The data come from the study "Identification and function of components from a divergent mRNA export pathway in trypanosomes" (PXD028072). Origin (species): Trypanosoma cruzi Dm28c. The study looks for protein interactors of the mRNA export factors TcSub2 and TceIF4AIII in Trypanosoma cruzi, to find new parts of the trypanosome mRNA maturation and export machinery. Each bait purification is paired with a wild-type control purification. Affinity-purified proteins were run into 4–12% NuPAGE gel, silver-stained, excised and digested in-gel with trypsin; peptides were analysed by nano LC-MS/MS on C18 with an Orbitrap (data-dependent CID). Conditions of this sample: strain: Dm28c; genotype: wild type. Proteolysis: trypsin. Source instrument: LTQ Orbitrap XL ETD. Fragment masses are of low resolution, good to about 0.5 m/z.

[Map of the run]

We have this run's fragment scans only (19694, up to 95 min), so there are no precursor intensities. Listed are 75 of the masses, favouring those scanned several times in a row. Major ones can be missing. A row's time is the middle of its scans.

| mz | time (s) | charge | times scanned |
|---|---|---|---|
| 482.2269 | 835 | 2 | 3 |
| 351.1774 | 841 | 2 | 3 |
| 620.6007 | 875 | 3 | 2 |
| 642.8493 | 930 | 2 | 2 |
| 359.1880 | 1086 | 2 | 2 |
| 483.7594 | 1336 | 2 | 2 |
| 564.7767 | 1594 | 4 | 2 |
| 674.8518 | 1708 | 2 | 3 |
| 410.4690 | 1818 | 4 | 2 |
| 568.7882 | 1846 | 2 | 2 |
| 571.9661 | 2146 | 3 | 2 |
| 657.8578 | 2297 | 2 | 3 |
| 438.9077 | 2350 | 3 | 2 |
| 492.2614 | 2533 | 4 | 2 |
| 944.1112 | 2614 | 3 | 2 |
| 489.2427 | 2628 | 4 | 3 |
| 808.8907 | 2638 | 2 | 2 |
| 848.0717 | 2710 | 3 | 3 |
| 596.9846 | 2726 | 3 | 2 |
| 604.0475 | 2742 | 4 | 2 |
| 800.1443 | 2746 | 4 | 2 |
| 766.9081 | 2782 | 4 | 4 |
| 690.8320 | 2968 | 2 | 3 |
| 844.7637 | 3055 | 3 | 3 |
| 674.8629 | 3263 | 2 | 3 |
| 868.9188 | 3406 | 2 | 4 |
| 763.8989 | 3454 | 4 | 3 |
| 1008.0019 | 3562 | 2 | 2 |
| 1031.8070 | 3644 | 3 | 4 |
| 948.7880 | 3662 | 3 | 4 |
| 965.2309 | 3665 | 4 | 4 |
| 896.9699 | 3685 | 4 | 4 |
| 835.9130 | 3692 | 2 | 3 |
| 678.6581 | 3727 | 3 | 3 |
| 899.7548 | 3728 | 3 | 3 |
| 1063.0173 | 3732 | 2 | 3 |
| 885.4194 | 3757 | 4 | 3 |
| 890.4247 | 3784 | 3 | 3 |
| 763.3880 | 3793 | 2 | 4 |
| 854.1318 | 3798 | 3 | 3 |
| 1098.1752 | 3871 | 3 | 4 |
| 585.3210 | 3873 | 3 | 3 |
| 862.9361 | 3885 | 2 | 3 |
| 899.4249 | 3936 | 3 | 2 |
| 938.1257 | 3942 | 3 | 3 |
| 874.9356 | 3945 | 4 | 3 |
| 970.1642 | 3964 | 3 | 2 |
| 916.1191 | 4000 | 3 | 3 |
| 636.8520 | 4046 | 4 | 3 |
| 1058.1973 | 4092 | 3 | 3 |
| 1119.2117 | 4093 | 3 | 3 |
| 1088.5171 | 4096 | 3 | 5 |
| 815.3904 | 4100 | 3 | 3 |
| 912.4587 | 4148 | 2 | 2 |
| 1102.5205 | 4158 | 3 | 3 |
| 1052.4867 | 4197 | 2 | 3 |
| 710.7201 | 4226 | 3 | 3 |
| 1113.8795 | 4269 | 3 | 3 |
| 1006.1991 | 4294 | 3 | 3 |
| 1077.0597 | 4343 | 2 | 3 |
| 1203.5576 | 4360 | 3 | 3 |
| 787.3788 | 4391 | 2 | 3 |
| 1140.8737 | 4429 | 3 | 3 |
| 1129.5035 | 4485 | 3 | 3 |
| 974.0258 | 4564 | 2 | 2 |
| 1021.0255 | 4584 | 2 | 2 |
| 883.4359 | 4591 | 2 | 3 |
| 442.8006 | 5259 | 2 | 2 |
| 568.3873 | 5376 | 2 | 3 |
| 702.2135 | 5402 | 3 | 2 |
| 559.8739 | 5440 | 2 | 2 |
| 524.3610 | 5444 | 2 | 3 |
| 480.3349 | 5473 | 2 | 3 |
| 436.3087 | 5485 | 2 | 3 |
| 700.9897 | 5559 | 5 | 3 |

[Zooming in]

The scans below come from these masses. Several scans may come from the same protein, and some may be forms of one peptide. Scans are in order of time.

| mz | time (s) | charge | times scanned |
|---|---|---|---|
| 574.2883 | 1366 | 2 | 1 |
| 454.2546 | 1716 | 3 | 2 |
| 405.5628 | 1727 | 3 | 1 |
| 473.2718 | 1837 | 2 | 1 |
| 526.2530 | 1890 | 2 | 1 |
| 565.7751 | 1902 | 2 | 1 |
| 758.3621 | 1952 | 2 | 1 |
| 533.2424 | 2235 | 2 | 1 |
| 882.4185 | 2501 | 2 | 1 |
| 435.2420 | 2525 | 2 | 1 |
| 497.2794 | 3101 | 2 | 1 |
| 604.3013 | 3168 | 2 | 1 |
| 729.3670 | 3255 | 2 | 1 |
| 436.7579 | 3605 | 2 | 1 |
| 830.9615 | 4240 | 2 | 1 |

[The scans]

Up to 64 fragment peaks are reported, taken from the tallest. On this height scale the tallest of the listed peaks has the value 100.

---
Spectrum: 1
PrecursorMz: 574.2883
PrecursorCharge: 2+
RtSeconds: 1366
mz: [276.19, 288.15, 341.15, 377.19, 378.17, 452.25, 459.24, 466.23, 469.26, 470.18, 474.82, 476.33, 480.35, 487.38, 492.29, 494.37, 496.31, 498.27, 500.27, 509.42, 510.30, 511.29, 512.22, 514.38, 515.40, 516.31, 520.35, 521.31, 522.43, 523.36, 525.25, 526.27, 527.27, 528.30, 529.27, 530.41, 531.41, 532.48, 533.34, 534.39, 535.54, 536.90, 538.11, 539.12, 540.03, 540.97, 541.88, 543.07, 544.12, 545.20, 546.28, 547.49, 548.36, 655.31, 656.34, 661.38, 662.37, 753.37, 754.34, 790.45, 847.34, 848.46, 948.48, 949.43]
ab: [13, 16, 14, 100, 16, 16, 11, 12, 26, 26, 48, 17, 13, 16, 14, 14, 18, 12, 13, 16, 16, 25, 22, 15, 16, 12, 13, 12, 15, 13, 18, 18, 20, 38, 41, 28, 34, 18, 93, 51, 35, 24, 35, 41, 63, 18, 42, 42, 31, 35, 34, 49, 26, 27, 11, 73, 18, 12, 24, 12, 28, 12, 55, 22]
Ions assigned: 276.19 y2 +TR, 377.19 y3 +T, 476.33 y4 +V, 533.34 y5 +G, 661.38 y6 +Q, 790.45 y7 +E, 847.34 y8 +G, 948.48 y9 +T, 474.82 y9++, 510.30 y10++ +A, 341.15 b4-NH3, 469.26 b5-H2O, 655.31 b7-NH3, 753.37 b8-H2O, 754.34 b8-NH3, 459.24 y4-NH3 or a5, 378.17 y3 M+1, 656.34 b7-NH3 M+1, 662.37 y6 M+1, 848.46 y8 M+1, 949.43 y9 M+1
ID: QATGEQGVTTR
ID confidence: very strong, 99%
Protein: Mitochondrial carrier protein (TCDM_07721, V5BE12)

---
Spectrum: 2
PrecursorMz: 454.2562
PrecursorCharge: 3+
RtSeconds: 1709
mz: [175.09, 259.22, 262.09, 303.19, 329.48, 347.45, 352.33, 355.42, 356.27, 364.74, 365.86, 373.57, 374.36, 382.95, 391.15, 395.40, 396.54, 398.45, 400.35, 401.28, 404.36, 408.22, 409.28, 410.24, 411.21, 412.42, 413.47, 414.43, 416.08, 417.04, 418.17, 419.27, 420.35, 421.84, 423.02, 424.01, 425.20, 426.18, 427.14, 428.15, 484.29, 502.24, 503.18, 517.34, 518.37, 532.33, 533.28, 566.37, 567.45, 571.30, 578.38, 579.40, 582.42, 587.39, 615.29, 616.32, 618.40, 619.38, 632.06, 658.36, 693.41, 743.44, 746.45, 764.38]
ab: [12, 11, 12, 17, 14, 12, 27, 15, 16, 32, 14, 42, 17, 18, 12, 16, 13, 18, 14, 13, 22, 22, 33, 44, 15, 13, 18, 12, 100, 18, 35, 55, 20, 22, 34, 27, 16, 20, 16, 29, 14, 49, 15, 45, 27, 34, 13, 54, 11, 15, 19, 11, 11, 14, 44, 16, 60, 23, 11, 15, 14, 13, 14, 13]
Ions assigned: 175.09 y1 +R, 303.19 y2 +K, 517.34 y4 +TL, 618.40 y5 +T, 746.45 y6 +Q, 373.57 y6++, 416.08 y10+++, 502.24 b4, 615.29 b5 +I, 743.44 b6 +Q, 423.02 b7++ +T, 503.18 b4 M+1, 616.32 b5 M+1, 619.38 y5 M+1
ID: DRETIQTTLKR
ID confidence: very strong, 99%
Protein: Uncharacterized protein (TCDM_08046, V5AT73)

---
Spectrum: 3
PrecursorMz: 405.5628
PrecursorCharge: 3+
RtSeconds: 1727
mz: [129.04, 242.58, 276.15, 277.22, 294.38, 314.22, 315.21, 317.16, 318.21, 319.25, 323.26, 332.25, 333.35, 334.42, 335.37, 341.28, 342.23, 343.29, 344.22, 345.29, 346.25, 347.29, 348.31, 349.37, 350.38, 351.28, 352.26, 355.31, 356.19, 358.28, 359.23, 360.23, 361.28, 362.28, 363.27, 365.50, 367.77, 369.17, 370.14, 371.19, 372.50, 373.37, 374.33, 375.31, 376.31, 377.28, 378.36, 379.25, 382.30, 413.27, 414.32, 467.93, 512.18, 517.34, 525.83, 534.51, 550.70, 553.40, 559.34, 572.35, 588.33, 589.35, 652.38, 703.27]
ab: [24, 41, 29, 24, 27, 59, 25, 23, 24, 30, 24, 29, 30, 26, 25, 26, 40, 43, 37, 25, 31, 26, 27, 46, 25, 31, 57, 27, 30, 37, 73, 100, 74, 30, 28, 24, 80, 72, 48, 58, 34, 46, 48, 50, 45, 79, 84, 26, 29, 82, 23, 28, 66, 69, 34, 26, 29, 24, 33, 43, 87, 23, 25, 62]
Ions assigned: 276.15 y2 +EK, 517.34 y4 +QL, 588.33 y5 +A, 703.27 y6 +D, 352.26 y6++, 413.27 b4, 314.22 b6++ +VD, 414.32 b4 M+1, 589.35 y5 M+1
ID: KVGQVDAQLEK
ID confidence: very strong, 99%
Protein: Uncharacterized protein (TCDM_08432, V5AS97)

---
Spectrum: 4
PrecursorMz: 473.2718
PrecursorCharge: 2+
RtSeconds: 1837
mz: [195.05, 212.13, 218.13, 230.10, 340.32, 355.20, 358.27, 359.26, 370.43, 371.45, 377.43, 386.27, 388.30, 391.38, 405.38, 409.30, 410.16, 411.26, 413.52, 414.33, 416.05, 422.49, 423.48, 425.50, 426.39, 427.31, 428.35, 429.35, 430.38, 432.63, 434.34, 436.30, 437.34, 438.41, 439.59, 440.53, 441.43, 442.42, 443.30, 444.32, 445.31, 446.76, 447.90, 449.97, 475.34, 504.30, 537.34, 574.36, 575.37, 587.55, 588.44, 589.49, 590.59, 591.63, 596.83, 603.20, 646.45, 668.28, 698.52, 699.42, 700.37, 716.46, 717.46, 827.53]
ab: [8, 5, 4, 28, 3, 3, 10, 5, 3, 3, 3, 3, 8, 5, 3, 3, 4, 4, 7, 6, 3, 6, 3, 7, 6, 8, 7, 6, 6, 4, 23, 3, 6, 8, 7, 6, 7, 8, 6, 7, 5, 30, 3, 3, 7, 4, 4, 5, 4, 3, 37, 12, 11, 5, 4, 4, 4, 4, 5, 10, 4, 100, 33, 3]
Ions assigned: 218.13 y2 +AK, 388.30 y4 +GL, 475.34 y5 +S, 588.44 y6 +I, 716.46 y7 +Q, 230.10 b2 +TQ, 358.27 b3 +Q, 698.52 y7-H2O, 699.42 y7-NH3, 827.53 y8-NH3, 212.13 b2-H2O, 589.49 y6 M+1, 700.37 y7-NH3 M+1, 717.46 y7 M+1
ID: TQQISGLAK
ID confidence: strong, 95%
Protein: Mitochondrial carrier protein (TCDM_07721, V5BE12)

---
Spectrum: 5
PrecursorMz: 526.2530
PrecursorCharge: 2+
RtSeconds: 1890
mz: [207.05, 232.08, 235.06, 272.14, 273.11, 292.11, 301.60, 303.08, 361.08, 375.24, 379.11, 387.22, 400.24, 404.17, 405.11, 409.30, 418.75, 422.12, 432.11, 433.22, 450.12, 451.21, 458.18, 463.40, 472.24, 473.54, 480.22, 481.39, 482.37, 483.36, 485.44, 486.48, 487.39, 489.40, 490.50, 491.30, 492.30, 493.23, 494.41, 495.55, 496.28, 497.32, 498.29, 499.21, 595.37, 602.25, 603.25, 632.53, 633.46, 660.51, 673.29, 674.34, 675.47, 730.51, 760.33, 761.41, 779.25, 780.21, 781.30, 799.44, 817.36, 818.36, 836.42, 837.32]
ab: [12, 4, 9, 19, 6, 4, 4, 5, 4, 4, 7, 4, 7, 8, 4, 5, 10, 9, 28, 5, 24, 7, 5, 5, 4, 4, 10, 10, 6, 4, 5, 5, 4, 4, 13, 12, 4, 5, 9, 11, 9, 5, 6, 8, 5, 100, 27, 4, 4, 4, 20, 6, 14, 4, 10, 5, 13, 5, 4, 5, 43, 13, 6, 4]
Ions assigned: 232.08 y2 +GR, 303.08 y3 +A, 602.25 y6 +PAM, 673.29 y7 +A, 760.33 y8 +S, 817.36 y9 +G, 235.06 b2 +AY, 292.11 b3 +G, 379.11 b4 +S, 450.12 b5 +A, 799.44 y9-H2O, 361.08 b4-H2O, 432.11 b5-H2O, 207.05 a2, 422.12 a5, 433.22 b5-H2O M+1, 451.21 b5 M+1, 603.25 y6 M+1, 674.34 y7 M+1, 761.41 y8 M+1, 818.36 y9 M+1
ID: AYGSAPAMAGR
ID confidence: very strong, 99%
Protein: Mitochondrial carrier protein (TCDM_07721, V5BE12)

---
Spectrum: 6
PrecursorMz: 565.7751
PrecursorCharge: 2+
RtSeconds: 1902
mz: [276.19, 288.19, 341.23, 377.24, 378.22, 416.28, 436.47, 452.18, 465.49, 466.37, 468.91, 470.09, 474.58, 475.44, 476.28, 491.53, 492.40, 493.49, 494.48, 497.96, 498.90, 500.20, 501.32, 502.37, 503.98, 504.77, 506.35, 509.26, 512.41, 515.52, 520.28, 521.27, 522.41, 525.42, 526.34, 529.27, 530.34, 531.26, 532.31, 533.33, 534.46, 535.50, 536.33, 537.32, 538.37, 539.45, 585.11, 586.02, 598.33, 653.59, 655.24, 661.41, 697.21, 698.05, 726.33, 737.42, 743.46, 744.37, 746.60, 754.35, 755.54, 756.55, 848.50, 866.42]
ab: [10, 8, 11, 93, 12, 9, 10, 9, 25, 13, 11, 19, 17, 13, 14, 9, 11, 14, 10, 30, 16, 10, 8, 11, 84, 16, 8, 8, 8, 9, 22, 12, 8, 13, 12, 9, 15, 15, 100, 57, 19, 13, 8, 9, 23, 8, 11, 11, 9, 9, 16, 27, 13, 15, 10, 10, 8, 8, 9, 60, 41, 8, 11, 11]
Relative to scan 1, this peptide measures about 17.03 Da lighter. The peaks in common include scan 1's y2, y3, y4, y5 and y6.
Ions assigned: 276.19 y2 +TR, 377.24 y3 +T, 476.28 y4 +V, 533.33 y5 +G, 661.41 y6 +Q, 341.23 b4, 598.33 b6 +EQ, 655.24 b7 +G, 754.35 b8 +V, 452.18 b5-H2O, 378.22 y3 M+1, 534.46 y5 M+1
ID: (pyro)-QATGEQGVTTR
ID confidence: very strong, 99%
Protein: Mitochondrial carrier protein (TCDM_07721, V5BE12)

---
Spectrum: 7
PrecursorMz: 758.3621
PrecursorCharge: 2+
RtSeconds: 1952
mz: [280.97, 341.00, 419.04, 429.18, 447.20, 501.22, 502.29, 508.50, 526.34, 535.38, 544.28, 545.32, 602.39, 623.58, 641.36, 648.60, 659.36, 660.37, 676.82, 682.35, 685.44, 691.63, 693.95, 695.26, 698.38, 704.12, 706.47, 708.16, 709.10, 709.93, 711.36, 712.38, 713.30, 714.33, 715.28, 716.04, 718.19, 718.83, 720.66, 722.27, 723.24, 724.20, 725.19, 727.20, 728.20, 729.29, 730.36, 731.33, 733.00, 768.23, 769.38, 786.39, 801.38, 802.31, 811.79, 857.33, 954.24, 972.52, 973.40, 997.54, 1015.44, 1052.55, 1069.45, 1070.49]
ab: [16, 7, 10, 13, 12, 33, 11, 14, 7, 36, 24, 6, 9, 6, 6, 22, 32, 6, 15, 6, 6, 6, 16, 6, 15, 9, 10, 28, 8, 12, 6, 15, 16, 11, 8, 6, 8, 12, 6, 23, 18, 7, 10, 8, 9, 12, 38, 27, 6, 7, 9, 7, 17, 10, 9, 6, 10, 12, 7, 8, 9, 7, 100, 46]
Ions assigned: 501.22 y5, 602.39 y6 +T, 659.36 y7 +G, 730.36 y8 +A, 801.38 y9 +A, 972.52 y11 +GN, 1069.45 y12 +P, 535.38 y12++, 648.60 y14++ +PE, 676.82 y15++ +G, 447.20 b4, 544.28 b5 +P, 715.28 b7 +GN, 786.39 b8 +A, 857.33 b9 +A, 1015.44 b11 +GT, 641.36 y7-H2O, 712.38 y8-H2O, 713.30 y8-NH3, 1052.55 y12-NH3, 429.18 b4-H2O, 768.23 b8-H2O, 769.38 b8-NH3, 997.54 b11-H2O, 502.29 y5 M+1, 545.32 b5 M+1, 660.37 y7 M+1, 802.31 y9 M+1, 973.40 y11 M+1, 1070.49 y12 M+1
ID: YGPEPGNAAGTPAASR
ID confidence: very strong, 99%
Protein: Uncharacterized protein (TCDM_08432, V5AS97)

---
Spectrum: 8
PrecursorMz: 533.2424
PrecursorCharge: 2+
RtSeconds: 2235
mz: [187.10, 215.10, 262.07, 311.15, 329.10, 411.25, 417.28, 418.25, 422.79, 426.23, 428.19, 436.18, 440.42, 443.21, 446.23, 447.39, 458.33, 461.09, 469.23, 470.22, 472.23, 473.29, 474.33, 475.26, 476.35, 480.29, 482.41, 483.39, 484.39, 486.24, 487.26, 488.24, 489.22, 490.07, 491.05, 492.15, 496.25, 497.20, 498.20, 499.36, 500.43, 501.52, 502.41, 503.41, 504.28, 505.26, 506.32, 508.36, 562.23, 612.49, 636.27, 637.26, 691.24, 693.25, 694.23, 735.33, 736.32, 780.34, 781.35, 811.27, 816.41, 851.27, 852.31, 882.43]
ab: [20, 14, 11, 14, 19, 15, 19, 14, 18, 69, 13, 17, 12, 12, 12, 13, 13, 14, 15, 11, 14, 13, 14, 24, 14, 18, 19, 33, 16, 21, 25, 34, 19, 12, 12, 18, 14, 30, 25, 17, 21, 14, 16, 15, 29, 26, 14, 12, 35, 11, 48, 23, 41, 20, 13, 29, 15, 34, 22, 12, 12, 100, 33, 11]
Ions assigned: 475.26 y4, 562.23 y5 +S, 691.24 y6 +E, 851.27 y7 +C(cam), 426.23 y7++, 215.10 b2 +TL, 187.10 a2, 852.31 y7 M+1
ID: TLC(cam)ESGWGR
ID confidence: very strong, 99%
Protein: Mitochondrial carrier protein (TCDM_07721, V5BE12)

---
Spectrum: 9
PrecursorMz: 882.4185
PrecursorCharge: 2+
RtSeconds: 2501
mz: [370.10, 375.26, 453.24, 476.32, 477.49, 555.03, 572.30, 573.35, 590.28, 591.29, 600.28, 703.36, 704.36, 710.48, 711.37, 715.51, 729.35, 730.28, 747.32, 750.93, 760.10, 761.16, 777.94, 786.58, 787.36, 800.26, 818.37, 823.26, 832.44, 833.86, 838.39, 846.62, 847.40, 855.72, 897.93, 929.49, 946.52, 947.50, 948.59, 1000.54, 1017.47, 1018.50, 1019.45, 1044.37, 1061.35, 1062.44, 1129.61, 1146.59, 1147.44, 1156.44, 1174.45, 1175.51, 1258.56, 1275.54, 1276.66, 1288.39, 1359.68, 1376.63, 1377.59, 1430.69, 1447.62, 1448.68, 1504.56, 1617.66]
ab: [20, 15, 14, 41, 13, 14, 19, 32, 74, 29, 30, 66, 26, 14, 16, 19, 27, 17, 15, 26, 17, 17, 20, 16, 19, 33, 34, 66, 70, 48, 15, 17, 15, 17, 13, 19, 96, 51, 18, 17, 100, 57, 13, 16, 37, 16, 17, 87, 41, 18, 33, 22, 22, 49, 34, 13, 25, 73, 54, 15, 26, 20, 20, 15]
Ions assigned: 375.26 y3 +DLK, 476.32 y4 +T, 590.28 y5 +N, 703.36 y6 +L, 832.44 y7 +E, 946.52 y8 +N, 1017.47 y9 +A, 1146.59 y10 +E, 1275.54 y11 +E, 1376.63 y12 +T, 1447.62 y13 +A, 760.10 y14++ +A, 747.32 b8, 818.37 b9 +A, 1061.35 b11 +NE, 1174.45 b12 +L, 1288.39 b13 +N, 1504.56 b15 +TD, 1617.66 b16 +L, 572.30 y5-H2O, 929.49 y8-NH3, 1000.54 y9-NH3, 1258.56 y11-NH3, 1359.68 y12-NH3, 1430.69 y13-NH3, 715.51 y13-H2O++, 370.10 b5-H2O, 600.28 b7-H2O, 729.35 b8-H2O, 800.26 b9-H2O, 1044.37 b11-NH3, 1156.44 b12-H2O, 477.49 y4 M+1, 591.29 y5 M+1, 704.36 y6 M+1, 947.50 y8 M+1, 1018.50 y9 M+1, 1062.44 b11 M+1, 1147.44 y10 M+1, 1175.51 b12 M+1, 1276.66 y11 M+1, 1377.59 y12 M+1, 1448.68 y13 M+1
ID: SSAAATEEANELNTDLK
ID confidence: very strong, 99%
Protein: Uncharacterized protein (TCDM_08046, V5AT73)

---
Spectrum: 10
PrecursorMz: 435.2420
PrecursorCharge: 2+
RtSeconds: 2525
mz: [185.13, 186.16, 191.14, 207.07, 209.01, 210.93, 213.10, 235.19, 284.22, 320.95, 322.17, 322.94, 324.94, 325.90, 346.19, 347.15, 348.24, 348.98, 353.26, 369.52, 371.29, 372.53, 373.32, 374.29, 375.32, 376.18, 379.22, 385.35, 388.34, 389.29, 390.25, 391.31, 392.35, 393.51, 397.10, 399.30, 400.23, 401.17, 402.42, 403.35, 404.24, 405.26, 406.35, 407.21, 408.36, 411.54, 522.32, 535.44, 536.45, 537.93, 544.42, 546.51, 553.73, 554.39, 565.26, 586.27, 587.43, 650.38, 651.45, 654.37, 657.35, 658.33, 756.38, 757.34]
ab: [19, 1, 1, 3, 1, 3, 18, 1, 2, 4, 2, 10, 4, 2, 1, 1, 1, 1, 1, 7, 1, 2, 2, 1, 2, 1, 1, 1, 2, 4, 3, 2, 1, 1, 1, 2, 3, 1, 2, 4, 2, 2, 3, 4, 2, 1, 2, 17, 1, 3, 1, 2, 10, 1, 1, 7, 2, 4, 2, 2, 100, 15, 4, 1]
Ions assigned: 586.27 y4, 657.35 y5 +A, 756.38 y6 +V, 213.10 b2 +LV, 284.22 b3 +A, 185.13 a2, 403.35 a4, 587.43 y4 M+1, 658.33 y5 M+1, 757.34 y6 M+1
ID: LVAFYEK
ID confidence: moderate, 70%
Protein: Uncharacterized protein (TCDM_08432, V5AS97), if the peptide is right

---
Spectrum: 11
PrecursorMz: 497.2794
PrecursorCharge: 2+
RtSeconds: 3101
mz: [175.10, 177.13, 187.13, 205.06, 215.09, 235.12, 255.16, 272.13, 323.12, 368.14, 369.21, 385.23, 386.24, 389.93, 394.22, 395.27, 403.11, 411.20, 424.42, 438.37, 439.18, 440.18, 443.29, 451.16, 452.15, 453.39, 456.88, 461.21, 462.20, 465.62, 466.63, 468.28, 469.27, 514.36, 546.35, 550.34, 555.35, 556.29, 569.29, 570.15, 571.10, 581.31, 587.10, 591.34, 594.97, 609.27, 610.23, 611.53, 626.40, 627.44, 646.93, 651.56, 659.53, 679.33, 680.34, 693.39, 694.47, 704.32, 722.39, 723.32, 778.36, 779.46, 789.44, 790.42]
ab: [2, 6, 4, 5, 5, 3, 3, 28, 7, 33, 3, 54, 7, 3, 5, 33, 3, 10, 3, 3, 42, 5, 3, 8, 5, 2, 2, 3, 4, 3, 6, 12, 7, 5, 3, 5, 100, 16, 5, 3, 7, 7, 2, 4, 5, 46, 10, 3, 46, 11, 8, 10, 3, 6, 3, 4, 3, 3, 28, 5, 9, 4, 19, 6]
Ions assigned: 175.10 y1 +R, 272.13 y2 +P, 385.23 y3 +I, 555.35 y5 +GI, 626.40 y6 +A, 789.44 y7 +Y, 395.27 y7++, 205.06 b2 +GF, 368.14 b3 +Y, 439.18 b4 +A, 609.27 b6 +GI, 722.39 b7 +I, 255.16 y2-NH3, 187.13 b2-H2O, 591.34 b6-H2O, 704.32 b7-H2O, 177.13 a2, 411.20 a4, 581.31 a6, 369.21 b3 M+1, 386.24 y3 M+1, 440.18 b4 M+1, 556.29 y5 M+1, 610.23 b6 M+1, 627.44 y6 M+1, 723.32 b7 M+1, 790.42 y7 M+1
ID: GFYAGIIPR
ID confidence: very strong, 99%
Protein: Mitochondrial carrier protein (TCDM_07721, V5BE12)

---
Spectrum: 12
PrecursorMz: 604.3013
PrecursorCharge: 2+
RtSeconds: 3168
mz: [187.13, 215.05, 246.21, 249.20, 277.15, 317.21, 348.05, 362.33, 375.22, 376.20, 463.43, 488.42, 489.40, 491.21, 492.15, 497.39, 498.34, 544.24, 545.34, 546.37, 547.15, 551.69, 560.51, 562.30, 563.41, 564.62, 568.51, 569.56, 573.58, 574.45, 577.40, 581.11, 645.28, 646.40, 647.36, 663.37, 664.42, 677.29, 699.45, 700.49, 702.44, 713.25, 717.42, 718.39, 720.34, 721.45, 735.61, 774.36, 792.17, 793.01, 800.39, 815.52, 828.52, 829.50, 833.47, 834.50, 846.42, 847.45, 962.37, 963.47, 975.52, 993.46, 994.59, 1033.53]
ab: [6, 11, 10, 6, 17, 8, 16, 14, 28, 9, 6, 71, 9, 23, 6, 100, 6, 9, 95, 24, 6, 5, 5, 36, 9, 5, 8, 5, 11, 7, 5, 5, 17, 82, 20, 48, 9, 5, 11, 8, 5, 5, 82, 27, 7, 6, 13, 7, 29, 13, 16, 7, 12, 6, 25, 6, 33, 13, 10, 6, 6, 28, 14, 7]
Ions assigned: 246.21 y2 +AR, 375.22 y3 +E, 488.42 y4 +L, 545.34 y5 +G, 646.40 y6 +T, 717.42 y7 +A, 846.42 y8 +E, 993.46 y9 +F, 497.39 y9++, 215.05 b2 +DV, 362.33 b3 +F, 491.21 b4 +E, 562.30 b5 +A, 663.37 b6 +T, 720.34 b7 +G, 833.47 b8 +L, 962.37 b9 +E, 1033.53 b10 +A, 699.45 y7-H2O, 828.52 y8-H2O, 975.52 y9-H2O, 544.24 b5-H2O, 645.28 b6-H2O, 702.44 b7-H2O, 815.52 b8-H2O, 187.13 a2, 376.20 y3 M+1, 489.40 y4 M+1, 492.15 b4 M+1, 546.37 y5 M+1, 563.41 b5 M+1, 647.36 y6 M+1, 664.42 b6 M+1, 718.39 y7 M+1, 834.50 b8 M+1, 847.45 y8 M+1, 963.47 b9 M+1, 994.59 y9 M+1
ID: DVFEATGLEAR
ID confidence: very strong, 99%
Protein: Flagellar attachment zone protein 1 conserved domain-containing protein (C3747_126g143, A0A2V2WAN1)

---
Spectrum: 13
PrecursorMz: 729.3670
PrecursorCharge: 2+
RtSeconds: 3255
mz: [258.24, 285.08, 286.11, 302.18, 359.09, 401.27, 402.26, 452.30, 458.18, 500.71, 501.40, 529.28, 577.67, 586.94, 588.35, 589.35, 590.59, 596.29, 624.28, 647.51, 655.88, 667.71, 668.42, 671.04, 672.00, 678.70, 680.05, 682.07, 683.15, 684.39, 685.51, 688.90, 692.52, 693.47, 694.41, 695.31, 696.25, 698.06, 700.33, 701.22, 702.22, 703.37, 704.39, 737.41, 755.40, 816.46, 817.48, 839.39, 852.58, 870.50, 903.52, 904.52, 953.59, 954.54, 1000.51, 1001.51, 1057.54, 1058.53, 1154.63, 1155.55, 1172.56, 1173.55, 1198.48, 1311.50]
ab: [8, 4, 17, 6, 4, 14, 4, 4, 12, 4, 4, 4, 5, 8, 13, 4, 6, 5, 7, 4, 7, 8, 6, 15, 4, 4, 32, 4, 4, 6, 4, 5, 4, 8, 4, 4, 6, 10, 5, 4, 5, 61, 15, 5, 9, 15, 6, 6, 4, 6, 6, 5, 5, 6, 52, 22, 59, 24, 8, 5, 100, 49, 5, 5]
Ions assigned: 588.35 y5, 703.37 y6 +D, 816.46 y7 +I, 903.52 y8 +S, 452.30 y8++, 1000.51 y9 +P, 1057.54 y10 +G, 529.28 y10++, 1172.56 y11 +D, 586.94 y11++, 680.05 y12++ +W, 286.11 b2 +VW, 401.27 b3 +D, 458.18 b4 +G, 755.40 b7 +PSI, 870.50 b8 +D, 1198.48 b11 +NDV, 1311.50 b12 +L, 1154.63 y11-H2O, 671.04 y12-H2O++, 624.28 b6-H2O, 737.41 b7-H2O, 258.24 a2, 402.26 b3 M+1, 589.35 y5 M+1, 704.39 y6 M+1, 817.48 y7 M+1, 1001.51 y9 M+1, 1058.53 y10 M+1, 1173.55 y11 M+1
ID: VWDGPSIDNDVLK
ID confidence: very strong, 99%
Protein: Uncharacterized protein (C4B63_32g43, A0A2V2VA36)

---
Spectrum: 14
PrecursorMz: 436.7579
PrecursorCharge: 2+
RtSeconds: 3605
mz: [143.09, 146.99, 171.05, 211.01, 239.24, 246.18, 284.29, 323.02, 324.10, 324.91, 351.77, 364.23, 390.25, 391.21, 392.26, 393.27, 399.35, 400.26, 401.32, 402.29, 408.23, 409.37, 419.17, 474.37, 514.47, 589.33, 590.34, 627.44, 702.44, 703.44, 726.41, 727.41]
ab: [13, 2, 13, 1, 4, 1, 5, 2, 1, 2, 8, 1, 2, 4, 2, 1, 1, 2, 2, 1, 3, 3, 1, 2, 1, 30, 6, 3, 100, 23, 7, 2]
Ions assigned: 146.99 y1 +K, 589.33 y5, 702.44 y6 +L, 351.77 y6++, 408.23 y7++ +L, 171.05 b2 +GL, 284.29 b3 +L, 627.44 b6 +DDL, 726.41 b7 +V, 143.09 a2, 590.34 y5 M+1, 703.44 y6 M+1, 727.41 b7 M+1
ID: GLLDDLVK
ID confidence: very strong, 99%
Protein: Uncharacterized protein (TCDM_08046, V5AT73)

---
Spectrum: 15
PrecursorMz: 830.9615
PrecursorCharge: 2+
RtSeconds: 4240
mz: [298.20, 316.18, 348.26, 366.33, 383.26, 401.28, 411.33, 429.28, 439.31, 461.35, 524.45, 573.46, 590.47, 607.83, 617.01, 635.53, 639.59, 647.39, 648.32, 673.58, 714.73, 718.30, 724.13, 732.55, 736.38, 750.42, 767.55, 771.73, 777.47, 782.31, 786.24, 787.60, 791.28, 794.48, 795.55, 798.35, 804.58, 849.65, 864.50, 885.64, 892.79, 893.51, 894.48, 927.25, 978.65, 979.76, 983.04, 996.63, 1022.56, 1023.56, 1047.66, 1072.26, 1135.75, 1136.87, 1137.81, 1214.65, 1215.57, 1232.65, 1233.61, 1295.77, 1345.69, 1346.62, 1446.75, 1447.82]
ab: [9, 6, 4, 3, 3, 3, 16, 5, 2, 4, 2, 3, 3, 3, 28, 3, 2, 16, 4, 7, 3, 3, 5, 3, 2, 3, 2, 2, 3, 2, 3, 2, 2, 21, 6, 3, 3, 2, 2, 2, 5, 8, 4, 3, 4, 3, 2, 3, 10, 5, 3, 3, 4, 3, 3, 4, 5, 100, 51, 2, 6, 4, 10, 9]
Ions assigned: 348.26 y3 +NSK, 461.35 y4 +L, 590.47 y5 +E, 647.39 y6 +G, 794.48 y7 +F, 893.51 y8 +V, 1022.56 y9 +E, 1135.75 y10 +I, 1232.65 y11 +P, 617.01 y11++, 1345.69 y12 +L, 1446.75 y13 +T, 316.18 b3 +TIT, 429.28 b4 +L, 777.47 y7-NH3, 1214.65 y11-H2O, 1215.57 y11-NH3, 298.20 b3-H2O, 411.33 b4-H2O, 750.42 b7-H2O, 996.63 b9-H2O, 1295.77 b12-H2O, 401.28 a4, 648.32 y6 M+1, 795.55 y7 M+1, 894.48 y8 M+1, 1023.56 y9 M+1, 1136.87 y10 M+1, 1233.61 y11 M+1, 1346.62 y12 M+1, 1447.82 y13 M+1
ID: TITLPIEVFGELNSK
ID confidence: very strong, 99%
Protein: Uncharacterized protein (TCDM_08046, V5AT73)

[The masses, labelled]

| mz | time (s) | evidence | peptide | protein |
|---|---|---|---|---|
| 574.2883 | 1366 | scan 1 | QATGEQGVTTR | Mitochondrial carrier protein (V5BE12) |
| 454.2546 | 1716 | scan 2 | DRETIQTTLKR | Uncharacterized protein (V5AT73) |
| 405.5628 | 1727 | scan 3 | KVGQVDAQLEK | Uncharacterized protein (V5AS97) |
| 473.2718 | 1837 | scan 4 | TQQISGLAK | Mitochondrial carrier protein (V5BE12) |
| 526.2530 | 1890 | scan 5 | AYGSAPAMAGR | Mitochondrial carrier protein (V5BE12) |
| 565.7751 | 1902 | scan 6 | (pyro)-QATGEQGVTTR | Mitochondrial carrier protein (V5BE12) |
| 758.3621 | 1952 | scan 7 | YGPEPGNAAGTPAASR | Uncharacterized protein (V5AS97) |
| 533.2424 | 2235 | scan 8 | TLC(cam)ESGWGR | Mitochondrial carrier protein (V5BE12) |
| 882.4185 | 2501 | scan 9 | SSAAATEEANELNTDLK | Uncharacterized protein (V5AT73) |
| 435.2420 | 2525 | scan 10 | LVAFYEK (uncertain) | Uncharacterized protein (V5AS97), if the peptide is right |
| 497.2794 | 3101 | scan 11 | GFYAGIIPR | Mitochondrial carrier protein (V5BE12) |
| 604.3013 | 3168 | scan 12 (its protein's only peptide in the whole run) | DVFEATGLEAR | Flagellar attachment zone protein 1 conserved domain-containing protein (A0A2V2WAN1) (rests on one peptide) |
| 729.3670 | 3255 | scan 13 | VWDGPSIDNDVLK | Uncharacterized protein (A0A2V2VA36) |
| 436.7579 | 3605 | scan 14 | GLLDDLVK | Uncharacterized protein (V5AT73) |
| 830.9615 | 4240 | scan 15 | TITLPIEVFGELNSK | Uncharacterized protein (V5AT73) |

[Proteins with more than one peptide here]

- Scans 1, 4, 5, 6, 8 and 11: 5 peptides of Mitochondrial carrier protein (TCDM_07721, V5BE12). These scans cover residues 32-40, 52-60, 151-161, 222-232 and 246-254 of its 288 residues.
- Scans 2, 9, 14 and 15: 4 peptides of Uncharacterized protein (TCDM_08046, V5AT73). These scans cover residues 64-78, 105-121, 158-168 and 175-182 of its 404 residues.
- Scans 3 and 7: 2 peptides of Uncharacterized protein (TCDM_08432, V5AS97). These scans cover residues 19-29 and 45-60 of its 613 residues. Scan 10 may belong here too.